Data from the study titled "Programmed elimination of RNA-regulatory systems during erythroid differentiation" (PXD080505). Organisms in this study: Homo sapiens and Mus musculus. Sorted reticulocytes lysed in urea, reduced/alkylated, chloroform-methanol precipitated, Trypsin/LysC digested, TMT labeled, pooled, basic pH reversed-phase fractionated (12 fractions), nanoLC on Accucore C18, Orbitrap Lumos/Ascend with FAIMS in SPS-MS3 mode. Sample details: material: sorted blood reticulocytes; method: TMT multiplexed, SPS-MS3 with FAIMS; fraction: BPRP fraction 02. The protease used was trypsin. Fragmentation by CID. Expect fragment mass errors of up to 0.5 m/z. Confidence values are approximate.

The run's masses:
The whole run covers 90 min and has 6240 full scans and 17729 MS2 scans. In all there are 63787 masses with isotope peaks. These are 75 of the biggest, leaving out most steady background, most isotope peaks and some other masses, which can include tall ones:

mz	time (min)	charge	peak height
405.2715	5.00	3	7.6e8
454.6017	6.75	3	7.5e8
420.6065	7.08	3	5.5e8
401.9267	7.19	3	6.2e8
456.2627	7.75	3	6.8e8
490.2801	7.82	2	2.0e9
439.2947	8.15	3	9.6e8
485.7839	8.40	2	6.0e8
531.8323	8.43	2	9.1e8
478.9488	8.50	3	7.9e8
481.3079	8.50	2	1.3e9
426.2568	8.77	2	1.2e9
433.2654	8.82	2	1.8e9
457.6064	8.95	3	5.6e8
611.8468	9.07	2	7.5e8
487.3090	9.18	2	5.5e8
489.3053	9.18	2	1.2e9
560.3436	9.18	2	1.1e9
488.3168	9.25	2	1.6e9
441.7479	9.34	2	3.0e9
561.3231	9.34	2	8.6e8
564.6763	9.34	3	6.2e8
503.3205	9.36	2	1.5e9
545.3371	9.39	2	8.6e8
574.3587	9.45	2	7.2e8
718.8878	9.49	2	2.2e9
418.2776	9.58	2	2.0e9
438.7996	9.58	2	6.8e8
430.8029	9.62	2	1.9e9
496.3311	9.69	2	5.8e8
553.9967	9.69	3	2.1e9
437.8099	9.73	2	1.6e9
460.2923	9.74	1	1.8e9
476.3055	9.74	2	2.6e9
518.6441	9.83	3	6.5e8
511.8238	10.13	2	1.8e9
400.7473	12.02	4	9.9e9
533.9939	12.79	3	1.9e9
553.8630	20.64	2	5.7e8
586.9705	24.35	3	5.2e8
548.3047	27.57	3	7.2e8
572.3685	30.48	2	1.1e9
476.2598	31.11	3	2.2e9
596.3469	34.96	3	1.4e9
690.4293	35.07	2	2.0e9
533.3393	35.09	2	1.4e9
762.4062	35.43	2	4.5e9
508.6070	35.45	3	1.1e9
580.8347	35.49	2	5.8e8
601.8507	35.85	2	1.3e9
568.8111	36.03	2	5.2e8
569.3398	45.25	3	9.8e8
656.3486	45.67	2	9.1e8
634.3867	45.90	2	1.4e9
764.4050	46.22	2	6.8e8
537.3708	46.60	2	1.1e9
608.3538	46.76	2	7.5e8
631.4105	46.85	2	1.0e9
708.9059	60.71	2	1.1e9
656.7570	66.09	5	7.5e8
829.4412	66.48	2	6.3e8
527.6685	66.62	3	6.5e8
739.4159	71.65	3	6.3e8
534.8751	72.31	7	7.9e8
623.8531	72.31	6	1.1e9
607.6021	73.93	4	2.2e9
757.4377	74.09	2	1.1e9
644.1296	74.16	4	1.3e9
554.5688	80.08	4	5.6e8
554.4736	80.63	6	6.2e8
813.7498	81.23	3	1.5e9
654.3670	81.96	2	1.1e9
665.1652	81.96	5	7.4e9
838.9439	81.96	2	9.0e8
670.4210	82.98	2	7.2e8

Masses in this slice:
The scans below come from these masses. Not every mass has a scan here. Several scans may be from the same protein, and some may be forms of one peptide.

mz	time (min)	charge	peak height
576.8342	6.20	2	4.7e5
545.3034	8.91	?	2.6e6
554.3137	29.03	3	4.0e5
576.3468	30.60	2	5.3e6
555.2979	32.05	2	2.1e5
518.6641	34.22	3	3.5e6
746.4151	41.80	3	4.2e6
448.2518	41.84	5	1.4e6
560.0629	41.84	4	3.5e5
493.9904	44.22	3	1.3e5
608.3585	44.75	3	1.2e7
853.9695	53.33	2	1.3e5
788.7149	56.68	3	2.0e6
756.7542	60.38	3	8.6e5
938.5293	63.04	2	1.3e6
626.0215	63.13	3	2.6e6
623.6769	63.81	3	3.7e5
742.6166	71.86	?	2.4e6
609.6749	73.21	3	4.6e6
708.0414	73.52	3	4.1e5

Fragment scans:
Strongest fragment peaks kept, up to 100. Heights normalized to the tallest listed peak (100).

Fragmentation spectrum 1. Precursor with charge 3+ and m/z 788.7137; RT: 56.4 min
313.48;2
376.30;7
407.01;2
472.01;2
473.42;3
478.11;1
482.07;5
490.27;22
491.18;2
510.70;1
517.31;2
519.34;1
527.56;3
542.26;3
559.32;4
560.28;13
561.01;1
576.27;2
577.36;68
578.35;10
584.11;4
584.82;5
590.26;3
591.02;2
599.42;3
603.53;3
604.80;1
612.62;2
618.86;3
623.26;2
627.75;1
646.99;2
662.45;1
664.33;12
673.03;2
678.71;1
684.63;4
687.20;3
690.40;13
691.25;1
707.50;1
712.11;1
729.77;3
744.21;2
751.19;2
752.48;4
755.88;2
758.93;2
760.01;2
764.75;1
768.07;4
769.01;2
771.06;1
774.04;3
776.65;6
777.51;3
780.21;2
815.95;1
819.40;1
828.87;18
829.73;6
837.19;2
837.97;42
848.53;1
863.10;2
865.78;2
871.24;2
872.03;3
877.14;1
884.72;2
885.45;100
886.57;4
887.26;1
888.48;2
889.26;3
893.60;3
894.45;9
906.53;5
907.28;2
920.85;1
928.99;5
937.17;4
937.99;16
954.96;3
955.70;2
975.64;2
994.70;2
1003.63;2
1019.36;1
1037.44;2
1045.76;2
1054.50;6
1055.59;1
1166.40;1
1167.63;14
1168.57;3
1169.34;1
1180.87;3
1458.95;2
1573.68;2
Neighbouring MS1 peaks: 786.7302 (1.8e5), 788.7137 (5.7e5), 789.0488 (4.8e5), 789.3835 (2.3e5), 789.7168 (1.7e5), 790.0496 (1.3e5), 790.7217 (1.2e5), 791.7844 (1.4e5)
Best match: (+229.16)-GTEDYC(+57.02)VIC(+57.02)MDTISNK(+229.16) 99%
Explained peaks:
y1	376.30
y2	490.27
y3	577.36
y4	690.40
y6	906.53
y8^2	599.42
b7	1054.50
b8	1167.63
b9^2	664.33
b10^2	729.77
b12^2	837.97
b13^2	894.45
b14^2	937.99
y3-H2O	559.32
y3-NH3	560.28
y6-H2O	888.48
y8-H2O^2	590.26
b12-H2O^2	828.87
b13-H2O^2	885.45
b14-H2O^2	928.99
y2+i	491.18
y3+i	578.35
y4+i	691.25
b7+i	1055.59
b8+i	1168.57

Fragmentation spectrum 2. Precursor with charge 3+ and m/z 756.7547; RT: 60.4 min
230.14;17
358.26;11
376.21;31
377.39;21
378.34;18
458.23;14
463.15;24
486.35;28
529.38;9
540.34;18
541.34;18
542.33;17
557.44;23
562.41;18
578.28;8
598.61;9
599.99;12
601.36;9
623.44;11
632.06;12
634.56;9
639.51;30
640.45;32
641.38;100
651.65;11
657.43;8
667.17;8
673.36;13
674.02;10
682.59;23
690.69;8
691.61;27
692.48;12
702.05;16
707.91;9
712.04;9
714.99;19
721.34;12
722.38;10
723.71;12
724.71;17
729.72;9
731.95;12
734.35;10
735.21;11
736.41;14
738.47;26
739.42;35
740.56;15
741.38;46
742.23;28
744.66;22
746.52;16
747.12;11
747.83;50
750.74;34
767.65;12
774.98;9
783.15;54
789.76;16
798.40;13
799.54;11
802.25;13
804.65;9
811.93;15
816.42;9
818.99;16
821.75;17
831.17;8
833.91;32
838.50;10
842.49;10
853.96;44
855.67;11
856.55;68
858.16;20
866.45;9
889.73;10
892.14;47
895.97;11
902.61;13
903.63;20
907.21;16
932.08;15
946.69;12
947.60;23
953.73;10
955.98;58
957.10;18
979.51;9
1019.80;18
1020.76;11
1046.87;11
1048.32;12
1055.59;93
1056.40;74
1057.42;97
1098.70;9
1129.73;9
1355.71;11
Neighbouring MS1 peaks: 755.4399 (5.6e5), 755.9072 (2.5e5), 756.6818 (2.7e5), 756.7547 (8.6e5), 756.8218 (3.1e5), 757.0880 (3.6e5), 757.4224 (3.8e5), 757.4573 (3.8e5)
Best match: (+229.16)-QQAPLVSVSTVSEEVSK(+229.16), carrying a sodium ion in place of a proton (+21.982 Da) at an undetermined site 90%
Explained peaks:
y1	376.21
y3	562.41
y4	691.61
y5	842.49
y8	1129.73
y11^2	702.05
y14^2	856.55
y15^2	892.14
y16^2	955.98
b1	358.26
b2	486.35
b3	557.44
b5	767.65
b6	866.45
b7	953.73
b13^2	789.76
b14^2	853.96
b15^2	903.63
b3-NH3	540.34
a3	529.38
y4+i	692.48

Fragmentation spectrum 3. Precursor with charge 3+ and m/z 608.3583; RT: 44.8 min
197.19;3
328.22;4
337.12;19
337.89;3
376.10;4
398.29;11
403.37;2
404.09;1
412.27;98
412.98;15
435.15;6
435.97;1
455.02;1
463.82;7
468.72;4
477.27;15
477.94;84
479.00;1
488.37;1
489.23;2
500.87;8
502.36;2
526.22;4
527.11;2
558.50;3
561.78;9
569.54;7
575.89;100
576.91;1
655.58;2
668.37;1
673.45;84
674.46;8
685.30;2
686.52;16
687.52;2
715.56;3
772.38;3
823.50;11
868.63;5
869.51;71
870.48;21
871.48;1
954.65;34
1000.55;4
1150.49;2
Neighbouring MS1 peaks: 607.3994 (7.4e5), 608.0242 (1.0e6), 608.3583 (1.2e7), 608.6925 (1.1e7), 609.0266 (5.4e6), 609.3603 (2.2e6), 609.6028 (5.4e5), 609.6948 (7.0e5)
Best match: (+229.16)-SQLQHMPVPSIK(+229.16) 99%
Explained peaks:
y1	376.10
y2	489.23
y4	673.45
y4^2	337.12
y5	772.38
y6	869.51
y6^2	435.15
y7	1000.55
y7^2	500.87
y8^2	569.54
b4	686.52
b5	823.50
b5^2	412.27
b6	954.65
b6^2	477.94
b7^2	526.22
b8	1150.49
b8^2	575.89
b6-H2O^2	468.72
b11-H2O^2	715.56
y4+i	674.46
b4+i	687.52
y6+i	870.48

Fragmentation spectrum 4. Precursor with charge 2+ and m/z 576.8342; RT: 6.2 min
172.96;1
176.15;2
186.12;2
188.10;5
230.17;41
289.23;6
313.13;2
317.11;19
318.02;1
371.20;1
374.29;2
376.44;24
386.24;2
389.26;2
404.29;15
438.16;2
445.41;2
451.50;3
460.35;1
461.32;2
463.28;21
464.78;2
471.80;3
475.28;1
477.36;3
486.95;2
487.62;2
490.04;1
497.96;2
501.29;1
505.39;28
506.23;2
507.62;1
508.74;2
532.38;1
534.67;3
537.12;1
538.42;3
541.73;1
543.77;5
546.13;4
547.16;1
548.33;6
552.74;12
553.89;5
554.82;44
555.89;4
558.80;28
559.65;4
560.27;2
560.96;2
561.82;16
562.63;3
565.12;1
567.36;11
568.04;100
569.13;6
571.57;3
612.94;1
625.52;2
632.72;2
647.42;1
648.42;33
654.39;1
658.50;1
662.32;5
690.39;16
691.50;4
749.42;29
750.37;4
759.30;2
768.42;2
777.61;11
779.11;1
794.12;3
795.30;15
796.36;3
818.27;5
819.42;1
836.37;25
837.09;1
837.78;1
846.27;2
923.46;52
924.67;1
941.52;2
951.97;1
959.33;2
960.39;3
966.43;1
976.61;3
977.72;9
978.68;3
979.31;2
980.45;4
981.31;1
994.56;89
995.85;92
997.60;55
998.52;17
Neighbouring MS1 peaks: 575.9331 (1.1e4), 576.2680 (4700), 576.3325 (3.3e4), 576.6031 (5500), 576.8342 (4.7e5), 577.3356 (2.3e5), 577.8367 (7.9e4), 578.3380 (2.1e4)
Best match: (+229.16)-SSTANSK(+229.16) 90%
Explained peaks:
y1	376.44
y2	463.28
y4	648.42
y5	749.42
y6	836.37
b1	317.11
b2	404.29
b3	505.39
b5	690.39
b6	777.61
y2-H2O	445.41
a1	289.23
a3	477.36
a4	548.33
prec-H2O^2	568.04
b3+i	506.23
b5+i	691.50
y5+i	750.37

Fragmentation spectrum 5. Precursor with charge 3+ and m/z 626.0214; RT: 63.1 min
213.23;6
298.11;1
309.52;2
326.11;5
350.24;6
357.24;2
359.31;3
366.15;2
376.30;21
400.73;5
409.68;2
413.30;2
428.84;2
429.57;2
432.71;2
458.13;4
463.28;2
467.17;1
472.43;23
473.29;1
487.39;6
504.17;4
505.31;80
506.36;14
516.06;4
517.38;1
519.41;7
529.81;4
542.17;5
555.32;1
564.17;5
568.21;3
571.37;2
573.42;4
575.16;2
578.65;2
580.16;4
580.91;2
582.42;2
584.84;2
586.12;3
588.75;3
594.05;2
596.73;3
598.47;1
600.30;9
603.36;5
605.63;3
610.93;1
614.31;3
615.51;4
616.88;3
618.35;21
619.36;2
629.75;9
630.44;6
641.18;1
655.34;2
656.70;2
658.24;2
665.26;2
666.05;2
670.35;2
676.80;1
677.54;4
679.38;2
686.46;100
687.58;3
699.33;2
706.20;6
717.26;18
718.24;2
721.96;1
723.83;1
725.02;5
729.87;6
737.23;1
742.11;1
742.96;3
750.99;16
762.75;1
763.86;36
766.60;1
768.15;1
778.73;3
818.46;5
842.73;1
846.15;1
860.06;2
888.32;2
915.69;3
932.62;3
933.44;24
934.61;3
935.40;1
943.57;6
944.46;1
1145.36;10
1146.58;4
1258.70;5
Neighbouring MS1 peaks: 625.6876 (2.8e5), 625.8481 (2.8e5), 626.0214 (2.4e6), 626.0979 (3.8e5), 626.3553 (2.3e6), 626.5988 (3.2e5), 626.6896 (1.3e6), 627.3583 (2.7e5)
Best match: (+229.16)-GMVTVTDPDLIEK(+229.16) 99%
Explained peaks:
y1	376.30
y2	505.31
y6	943.57
y6^2	472.43
y7^2	529.81
y11^2	729.87
b5	717.26
b6	818.46
b7	933.44
b9^2	573.42
b11^2	686.46
b12^2	750.99
y2-H2O	487.39
b4-H2O	600.30
b6-H2O^2	400.73
y3 or b4	618.35
y9^2 or b10^2	629.75
y2+i	506.36
b5+i	718.24
b7+i	934.61
y6+i	944.46

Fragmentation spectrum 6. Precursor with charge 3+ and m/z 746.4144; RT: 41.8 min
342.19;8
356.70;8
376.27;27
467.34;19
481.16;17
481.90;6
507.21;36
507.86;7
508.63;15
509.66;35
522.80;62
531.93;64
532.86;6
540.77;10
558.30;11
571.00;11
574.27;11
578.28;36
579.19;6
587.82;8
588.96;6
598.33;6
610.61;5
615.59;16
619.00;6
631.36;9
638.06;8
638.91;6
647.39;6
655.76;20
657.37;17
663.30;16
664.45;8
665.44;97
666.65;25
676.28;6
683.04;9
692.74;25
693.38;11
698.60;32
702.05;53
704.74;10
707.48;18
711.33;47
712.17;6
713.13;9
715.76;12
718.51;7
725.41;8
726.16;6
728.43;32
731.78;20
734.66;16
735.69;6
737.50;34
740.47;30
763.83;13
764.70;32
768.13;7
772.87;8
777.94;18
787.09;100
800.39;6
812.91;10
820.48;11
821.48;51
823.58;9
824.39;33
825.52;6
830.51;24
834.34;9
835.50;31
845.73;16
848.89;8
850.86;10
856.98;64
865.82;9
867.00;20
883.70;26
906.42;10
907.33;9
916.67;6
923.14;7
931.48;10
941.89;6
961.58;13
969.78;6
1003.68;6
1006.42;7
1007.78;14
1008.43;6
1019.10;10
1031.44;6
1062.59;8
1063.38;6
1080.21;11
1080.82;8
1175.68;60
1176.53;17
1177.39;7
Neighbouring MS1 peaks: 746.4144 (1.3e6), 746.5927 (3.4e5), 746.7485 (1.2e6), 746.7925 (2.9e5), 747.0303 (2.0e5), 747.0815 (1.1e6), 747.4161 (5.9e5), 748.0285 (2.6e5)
Best match: (+229.16)-C(+57.02)AIHLHTPATAAVSAMK(+229.16) 99%
Explained peaks:
y1	376.27
y2	507.21
y3	578.28
y4	665.44
y6	835.50
y7	906.42
y10	1175.68
y12^2	707.48
y13^2	763.83
y13^3	509.66
b3	574.27
b4	711.33
b5	824.39
b6	961.58
b7	1062.59
b7^2	531.93
b11^2	702.05
b12^2	737.50
b13^2	787.09
b14^2	830.51
b15^2	865.82
b16^2	931.48
y4-H2O	647.39
b12-H2O^2	728.43
b14-H2O^2	821.48
b15-H2O^2	856.98
prec-H2O^3	740.47
y3+i	579.19
b4+i	712.17
b5+i	825.52
y10+i	1176.53

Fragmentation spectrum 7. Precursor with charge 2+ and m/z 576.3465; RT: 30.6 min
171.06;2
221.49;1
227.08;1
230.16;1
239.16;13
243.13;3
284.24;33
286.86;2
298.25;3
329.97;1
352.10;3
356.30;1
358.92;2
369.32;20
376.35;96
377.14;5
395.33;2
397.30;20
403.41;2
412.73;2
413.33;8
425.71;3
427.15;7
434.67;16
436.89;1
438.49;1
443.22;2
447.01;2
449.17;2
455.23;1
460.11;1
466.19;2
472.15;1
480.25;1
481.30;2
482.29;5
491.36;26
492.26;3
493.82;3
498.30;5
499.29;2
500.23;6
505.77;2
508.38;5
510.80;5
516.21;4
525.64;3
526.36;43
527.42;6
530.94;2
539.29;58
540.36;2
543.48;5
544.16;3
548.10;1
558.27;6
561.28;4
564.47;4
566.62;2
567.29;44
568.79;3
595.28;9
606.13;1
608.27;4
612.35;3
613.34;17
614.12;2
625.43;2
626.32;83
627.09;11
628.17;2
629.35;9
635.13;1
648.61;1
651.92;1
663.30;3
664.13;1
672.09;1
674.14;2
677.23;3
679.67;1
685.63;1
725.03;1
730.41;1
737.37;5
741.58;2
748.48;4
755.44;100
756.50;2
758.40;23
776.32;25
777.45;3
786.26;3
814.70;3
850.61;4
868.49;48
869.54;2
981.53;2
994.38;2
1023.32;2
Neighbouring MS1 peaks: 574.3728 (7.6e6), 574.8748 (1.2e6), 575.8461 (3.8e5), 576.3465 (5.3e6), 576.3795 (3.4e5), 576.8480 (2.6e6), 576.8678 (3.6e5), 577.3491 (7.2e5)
Best match: VAIIESYK(+229.16) 99%
Explained peaks:
y1	376.35
y2	539.29
y3	626.32
y4	755.44
y5	868.49
y5^2	434.67
y6	981.53
y6^2	491.36
b2	171.06
b3	284.24
b4	397.30
b5	526.36
b6	613.34
b7	776.32
y3-H2O	608.27
y4-H2O	737.37
b5-H2O	508.38
b6-H2O	595.28
b7-H2O	758.40
a5	498.30
a4 or y4-H2O^2	369.32
prec-H2O^2	567.29
b5+i	527.42
y2+i	540.36
y4+i	756.50
b7+i	777.45
y5+i	869.54

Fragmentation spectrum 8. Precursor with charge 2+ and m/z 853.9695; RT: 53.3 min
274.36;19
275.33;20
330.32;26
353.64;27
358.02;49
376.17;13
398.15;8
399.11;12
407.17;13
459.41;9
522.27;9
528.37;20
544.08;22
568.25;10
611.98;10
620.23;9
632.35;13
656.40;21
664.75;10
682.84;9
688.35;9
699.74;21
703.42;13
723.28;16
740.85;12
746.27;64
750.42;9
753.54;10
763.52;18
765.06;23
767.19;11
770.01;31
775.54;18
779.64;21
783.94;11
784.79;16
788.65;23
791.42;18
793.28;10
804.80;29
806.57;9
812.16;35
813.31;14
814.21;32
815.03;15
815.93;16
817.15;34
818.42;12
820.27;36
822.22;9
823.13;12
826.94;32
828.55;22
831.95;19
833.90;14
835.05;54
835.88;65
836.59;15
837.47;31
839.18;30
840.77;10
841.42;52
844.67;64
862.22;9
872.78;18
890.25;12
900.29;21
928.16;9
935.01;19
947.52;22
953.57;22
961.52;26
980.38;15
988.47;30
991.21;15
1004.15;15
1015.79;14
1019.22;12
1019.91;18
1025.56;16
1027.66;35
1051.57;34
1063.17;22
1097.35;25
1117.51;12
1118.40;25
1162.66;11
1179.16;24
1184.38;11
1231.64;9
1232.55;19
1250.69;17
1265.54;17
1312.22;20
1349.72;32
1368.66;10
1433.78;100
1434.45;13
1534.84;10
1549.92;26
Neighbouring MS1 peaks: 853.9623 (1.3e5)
Best match: (+229.16)-QVAQAYEVLSDVR 99%
Explained peaks:
y6	688.35
y8	980.38
y9	1051.57
y11	1250.69
y12	1349.72
b3	528.37
b4	656.40
b9	1231.64
b11	1433.78
a1	330.32
prec-H2O^2	844.67

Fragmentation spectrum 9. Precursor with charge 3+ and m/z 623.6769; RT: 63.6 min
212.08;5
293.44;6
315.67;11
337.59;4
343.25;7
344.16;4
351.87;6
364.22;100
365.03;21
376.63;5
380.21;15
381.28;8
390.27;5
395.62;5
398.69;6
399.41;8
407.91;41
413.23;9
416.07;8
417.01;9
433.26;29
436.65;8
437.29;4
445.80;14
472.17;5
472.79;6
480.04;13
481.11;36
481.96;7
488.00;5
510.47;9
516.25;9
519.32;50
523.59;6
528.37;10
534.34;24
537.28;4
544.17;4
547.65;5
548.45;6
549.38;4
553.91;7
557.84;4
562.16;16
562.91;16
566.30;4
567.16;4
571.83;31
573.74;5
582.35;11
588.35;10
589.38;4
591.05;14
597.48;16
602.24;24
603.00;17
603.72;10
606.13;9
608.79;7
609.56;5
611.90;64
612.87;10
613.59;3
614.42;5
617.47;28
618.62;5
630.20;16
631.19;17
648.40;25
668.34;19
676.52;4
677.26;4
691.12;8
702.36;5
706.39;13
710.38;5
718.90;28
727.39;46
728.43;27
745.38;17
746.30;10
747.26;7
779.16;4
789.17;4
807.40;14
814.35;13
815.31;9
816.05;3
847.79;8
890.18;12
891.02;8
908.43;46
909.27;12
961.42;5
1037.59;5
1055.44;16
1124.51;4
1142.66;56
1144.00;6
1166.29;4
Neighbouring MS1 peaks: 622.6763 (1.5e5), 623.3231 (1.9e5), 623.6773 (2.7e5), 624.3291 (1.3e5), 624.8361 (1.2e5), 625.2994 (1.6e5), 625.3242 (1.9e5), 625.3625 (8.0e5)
Best match: no confident match

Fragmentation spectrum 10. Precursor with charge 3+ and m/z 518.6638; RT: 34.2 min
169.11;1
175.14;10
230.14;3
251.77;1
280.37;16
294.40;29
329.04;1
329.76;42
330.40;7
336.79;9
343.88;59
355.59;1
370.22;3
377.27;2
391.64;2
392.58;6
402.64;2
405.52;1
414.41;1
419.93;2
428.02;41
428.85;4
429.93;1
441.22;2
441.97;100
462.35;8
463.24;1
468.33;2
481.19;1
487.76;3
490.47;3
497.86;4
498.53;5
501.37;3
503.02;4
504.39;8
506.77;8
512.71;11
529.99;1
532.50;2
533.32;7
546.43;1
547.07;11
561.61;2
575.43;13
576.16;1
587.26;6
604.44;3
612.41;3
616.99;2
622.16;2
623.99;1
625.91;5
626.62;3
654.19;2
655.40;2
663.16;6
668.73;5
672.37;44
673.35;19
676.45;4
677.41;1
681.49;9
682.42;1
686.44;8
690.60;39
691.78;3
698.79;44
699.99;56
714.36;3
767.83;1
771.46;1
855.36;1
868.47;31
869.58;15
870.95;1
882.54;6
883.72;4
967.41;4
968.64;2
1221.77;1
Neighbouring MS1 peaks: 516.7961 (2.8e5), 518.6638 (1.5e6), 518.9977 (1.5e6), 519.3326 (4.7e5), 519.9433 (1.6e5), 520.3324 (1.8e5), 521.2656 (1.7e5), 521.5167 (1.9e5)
Best match: (+229.16)-K(+229.16)VPVPIGTER 99%
Explained peaks:
y1	175.14
y4	462.35
y6	672.37
y6^2	336.79
y7	771.46
y8	868.47
b1^2	294.40
b2	686.44
b2^2	343.88
b4	882.54
b4^2	441.97
b5^2	490.47
b6^2	547.07
b8^2	625.91
b9^2	690.60
y6-NH3	655.40
y7-H2O^2	377.27
b8-H2O^2	616.99
b9-H2O^2	681.49
b7^2 or y5	575.43
prec-H2O^3	512.71
y4+i	463.24
y6+i	673.35
y8+i	869.58
b4+i	883.72

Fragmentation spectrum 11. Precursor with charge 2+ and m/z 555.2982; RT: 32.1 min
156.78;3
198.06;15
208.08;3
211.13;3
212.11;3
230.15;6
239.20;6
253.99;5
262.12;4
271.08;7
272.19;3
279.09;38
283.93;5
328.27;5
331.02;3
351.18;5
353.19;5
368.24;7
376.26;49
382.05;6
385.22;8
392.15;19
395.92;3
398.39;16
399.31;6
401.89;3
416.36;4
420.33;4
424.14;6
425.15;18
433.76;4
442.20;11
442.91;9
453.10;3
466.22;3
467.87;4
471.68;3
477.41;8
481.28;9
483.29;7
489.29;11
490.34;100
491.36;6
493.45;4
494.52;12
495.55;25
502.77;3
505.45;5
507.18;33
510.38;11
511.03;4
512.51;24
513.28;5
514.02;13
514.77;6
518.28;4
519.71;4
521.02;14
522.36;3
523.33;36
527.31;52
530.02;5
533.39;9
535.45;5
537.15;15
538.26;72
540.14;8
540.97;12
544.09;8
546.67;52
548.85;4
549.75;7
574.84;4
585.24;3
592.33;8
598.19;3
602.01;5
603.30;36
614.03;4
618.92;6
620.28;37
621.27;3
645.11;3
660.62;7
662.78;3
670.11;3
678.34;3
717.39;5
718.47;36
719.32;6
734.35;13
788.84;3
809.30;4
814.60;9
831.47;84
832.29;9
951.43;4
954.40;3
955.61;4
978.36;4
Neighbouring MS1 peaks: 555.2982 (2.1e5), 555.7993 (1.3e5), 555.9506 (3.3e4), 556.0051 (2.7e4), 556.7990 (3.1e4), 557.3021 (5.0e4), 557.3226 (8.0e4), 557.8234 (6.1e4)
Best match: MM(+15.99)LDLNK(+229.16) 60%; alternatively M(+15.99)MLDLNK(+229.16) 35%
These differ only in where the modification sits.
Explained peaks under the best match:
y1	376.26
y2	490.34
y3	603.30
y4	718.47
y5	831.47
b2	279.09
b3	392.15
b4	507.18
b5	620.28
b6	734.35
prec-H2O^2	546.67
y2+i	491.36
b5+i	621.27
y4+i	719.32
y5+i	832.29

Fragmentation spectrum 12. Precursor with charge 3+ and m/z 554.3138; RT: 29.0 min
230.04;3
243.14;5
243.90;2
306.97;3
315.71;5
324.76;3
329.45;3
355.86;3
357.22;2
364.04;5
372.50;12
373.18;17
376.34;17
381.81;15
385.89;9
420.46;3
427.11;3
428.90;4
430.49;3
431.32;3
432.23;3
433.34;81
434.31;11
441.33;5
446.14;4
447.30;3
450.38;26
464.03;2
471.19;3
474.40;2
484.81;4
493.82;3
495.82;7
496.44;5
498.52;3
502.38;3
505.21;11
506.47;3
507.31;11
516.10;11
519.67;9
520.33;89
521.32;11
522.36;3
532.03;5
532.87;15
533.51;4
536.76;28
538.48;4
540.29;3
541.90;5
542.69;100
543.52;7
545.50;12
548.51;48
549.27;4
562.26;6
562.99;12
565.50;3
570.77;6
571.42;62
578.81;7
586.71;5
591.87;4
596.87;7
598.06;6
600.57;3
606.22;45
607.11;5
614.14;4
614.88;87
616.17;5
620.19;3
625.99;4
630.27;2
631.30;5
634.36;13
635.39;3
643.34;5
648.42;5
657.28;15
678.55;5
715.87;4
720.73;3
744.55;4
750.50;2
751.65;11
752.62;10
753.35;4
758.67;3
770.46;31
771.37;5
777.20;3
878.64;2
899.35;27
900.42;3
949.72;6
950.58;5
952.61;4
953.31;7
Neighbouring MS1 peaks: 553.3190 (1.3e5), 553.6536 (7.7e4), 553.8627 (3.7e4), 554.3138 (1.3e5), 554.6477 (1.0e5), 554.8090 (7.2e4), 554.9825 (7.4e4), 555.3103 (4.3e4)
Best match: (+229.16)-LQADIENQSGK(+229.16) 99%
Explained peaks:
y1	376.34
y2	433.34
y3	520.33
y4	648.42
y5^2	381.81
b4	657.28
b5	770.46
b5^2	385.89
b6	899.35
b6^2	450.38
b7^2	507.31
b8^2	571.42
b9^2	614.88
b10-H2O^2	634.36
prec-H2O^3	548.51
y2+i	434.31
y3+i	521.32
b5+i	771.37
b6+i	900.42

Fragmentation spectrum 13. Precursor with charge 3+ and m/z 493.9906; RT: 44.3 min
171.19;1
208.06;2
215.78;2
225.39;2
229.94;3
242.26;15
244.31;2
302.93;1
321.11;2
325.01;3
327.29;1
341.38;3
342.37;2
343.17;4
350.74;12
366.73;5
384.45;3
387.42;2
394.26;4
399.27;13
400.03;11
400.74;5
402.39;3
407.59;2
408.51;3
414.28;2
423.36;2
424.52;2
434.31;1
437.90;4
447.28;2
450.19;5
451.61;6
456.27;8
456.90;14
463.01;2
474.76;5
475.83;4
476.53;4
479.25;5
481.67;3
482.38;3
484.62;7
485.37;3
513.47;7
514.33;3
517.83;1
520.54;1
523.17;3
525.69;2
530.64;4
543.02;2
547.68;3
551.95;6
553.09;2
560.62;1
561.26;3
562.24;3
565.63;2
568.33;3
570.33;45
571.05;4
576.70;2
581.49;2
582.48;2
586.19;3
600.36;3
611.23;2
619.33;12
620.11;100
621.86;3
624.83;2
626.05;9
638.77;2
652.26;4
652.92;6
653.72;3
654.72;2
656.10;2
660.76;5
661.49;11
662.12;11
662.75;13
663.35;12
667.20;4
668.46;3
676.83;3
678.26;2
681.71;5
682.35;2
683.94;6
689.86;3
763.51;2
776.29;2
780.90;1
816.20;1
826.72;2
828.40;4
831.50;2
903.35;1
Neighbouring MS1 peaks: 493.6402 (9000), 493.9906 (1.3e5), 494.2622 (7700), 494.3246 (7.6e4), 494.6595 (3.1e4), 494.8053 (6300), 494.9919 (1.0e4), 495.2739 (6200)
Best match: LQVNILVK(+229.16)PAR 99%
Explained peaks:
y3	343.17
y4^2	350.74
y6^2	456.90
y8^2	570.33
y9^2	620.11
b2	242.26
b5	568.33
b6-H2O	663.35

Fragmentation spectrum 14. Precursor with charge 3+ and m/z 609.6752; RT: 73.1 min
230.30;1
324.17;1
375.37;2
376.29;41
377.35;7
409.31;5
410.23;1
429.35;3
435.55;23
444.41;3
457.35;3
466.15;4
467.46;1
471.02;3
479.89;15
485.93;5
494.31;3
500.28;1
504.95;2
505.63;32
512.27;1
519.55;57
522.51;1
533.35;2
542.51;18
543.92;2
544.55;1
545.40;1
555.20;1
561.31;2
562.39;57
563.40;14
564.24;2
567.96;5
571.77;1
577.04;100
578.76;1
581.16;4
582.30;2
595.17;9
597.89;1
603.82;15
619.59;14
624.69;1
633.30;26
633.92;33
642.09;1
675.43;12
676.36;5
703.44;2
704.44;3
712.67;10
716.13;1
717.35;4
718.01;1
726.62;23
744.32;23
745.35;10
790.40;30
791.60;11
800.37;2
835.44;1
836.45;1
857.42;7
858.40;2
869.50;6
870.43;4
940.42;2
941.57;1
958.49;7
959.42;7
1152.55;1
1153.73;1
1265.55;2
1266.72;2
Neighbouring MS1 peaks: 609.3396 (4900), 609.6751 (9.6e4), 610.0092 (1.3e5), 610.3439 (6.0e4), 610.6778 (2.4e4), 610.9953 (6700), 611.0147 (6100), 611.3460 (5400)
Best match: (+229.16)-TYSYLTPD(-18.01)LWK(+229.16) 75%
Explained peaks:
y1	376.29
y2	562.39
y3	675.43
y5	869.50
y5^2	435.55
y6^2	485.93
y7^2	542.51
b2	494.31
b3	581.16
b4	744.32
b5	857.42
b5^2	429.35
b6	958.49
b6^2	479.89
b8	1152.55
b8^2	577.04
b9^2	633.30
b10^2	726.62
b7-H2O^2	519.55
b8-H2O^2	567.96
b10-H2O^2	717.35
prec-H2O^3	603.82
y1+i	377.35
y2+i	563.40
b3+i	582.30
y3+i	676.36
b4+i	745.35
b5+i	858.40
y5+i	870.43
b8+i	1153.73

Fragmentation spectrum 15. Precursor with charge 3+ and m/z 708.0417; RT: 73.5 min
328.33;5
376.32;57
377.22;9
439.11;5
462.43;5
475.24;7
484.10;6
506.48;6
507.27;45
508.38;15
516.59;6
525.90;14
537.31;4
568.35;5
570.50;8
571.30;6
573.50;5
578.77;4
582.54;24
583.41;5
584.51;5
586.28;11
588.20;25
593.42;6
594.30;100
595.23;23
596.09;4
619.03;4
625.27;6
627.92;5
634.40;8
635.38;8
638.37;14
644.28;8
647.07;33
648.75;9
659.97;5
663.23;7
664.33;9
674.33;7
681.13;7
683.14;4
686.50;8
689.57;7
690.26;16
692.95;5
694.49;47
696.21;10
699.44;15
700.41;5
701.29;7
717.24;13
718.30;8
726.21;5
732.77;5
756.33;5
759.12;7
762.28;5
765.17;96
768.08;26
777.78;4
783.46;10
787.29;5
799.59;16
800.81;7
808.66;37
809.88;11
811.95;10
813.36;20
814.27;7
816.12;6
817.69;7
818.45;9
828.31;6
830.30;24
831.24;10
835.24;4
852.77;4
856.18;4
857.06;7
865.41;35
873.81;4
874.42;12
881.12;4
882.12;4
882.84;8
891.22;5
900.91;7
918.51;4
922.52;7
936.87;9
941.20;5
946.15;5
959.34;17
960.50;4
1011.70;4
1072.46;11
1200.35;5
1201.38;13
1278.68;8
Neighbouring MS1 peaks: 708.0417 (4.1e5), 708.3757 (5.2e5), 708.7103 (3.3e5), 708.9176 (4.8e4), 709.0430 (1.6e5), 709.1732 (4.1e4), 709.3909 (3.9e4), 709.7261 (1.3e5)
Best match: TMQNLEIELQSQLSMK(+229.16) 99%
Explained peaks:
y1	376.32
y2	507.27
y3	594.30
y6	922.52
y7^2	525.90
y8^2	582.54
y9^2	647.07
y11^2	768.08
b4	475.24
b5	588.20
b6	717.24
b7	830.30
b8	959.34
b9	1072.46
b11^2	644.28
b13^2	765.17
b14^2	808.66
b15^2	874.42
y5-NH3	818.45
y10-H2O^2	694.49
b7-NH3	813.36
b11-H2O^2	635.38
b12-H2O^2	699.44
y1+i	377.22
y2+i	508.38
y3+i	595.23
b7-NH3+i	814.27
b7+i	831.24
b8+i	960.50

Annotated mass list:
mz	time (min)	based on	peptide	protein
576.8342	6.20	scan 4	(+229.16)-SSTANSK(+229.16)	Ankrd17
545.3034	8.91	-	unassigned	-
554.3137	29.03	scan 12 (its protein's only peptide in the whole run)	(+229.16)-LQADIENQSGK(+229.16)	Arrdc1 (rests on one peptide)
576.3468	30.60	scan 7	VAIIESYK(+229.16)	Cd36
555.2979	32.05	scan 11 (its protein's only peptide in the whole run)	MM(+15.99)LDLNK(+229.16) (site uncertain)	Hadhb (rests on one peptide)
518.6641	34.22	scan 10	(+229.16)-K(+229.16)VPVPIGTER	Ankrd17
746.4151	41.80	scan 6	(+229.16)-C(+57.02)AIHLHTPATAAVSAMK(+229.16)	Add2
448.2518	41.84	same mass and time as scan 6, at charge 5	(+229.16)-C(+57.02)AIHLHTPATAAVSAMK(+229.16)	Add2
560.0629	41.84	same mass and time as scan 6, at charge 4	(+229.16)-C(+57.02)AIHLHTPATAAVSAMK(+229.16)	Add2
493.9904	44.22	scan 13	LQVNILVK(+229.16)PAR	Cd36
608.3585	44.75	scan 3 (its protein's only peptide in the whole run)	(+229.16)-SQLQHMPVPSIK(+229.16)	Rpa2 (rests on one peptide)
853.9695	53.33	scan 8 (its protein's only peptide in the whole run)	(+229.16)-QVAQAYEVLSDVR	Dnajb3 (rests on one peptide)
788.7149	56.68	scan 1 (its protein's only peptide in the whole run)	(+229.16)-GTEDYC(+57.02)VIC(+57.02)MDTISNK(+229.16)	Dtx3l (rests on one peptide)
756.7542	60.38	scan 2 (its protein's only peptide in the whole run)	(+229.16)-QQAPLVSVSTVSEEVSK(+229.16) with a sodium ion in place of a proton (+21.982 Da) (unlocalised)	Arfgef1 (rests on one peptide)
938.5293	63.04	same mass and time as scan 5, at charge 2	(+229.16)-GMVTVTDPDLIEK(+229.16)	Uba6
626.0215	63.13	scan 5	(+229.16)-GMVTVTDPDLIEK(+229.16)	Uba6
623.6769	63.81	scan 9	unassigned	-
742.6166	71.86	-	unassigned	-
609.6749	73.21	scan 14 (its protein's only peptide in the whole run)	(+229.16)-TYSYLTPD(-18.01)LWK(+229.16) (uncertain)	Rps2, if the peptide is right (rests on one peptide)
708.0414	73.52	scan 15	TMQNLEIELQSQLSMK(+229.16)	KRT14 of Homo sapiens (or a close relative), a contaminant

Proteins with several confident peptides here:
- Scans 4 and 10: 2 peptides of Ankyrin repeat domain-containing protein 17 (Ankrd17, Q99NH0). These scans cover residues 1807-1813 and 2422-2431 of its 2603 residues.
- Scans 7 and 13: 2 peptides of Platelet glycoprotein 4 (Cd36, Q08857). These scans cover residues 224-231 and 387-397 of its 472 residues.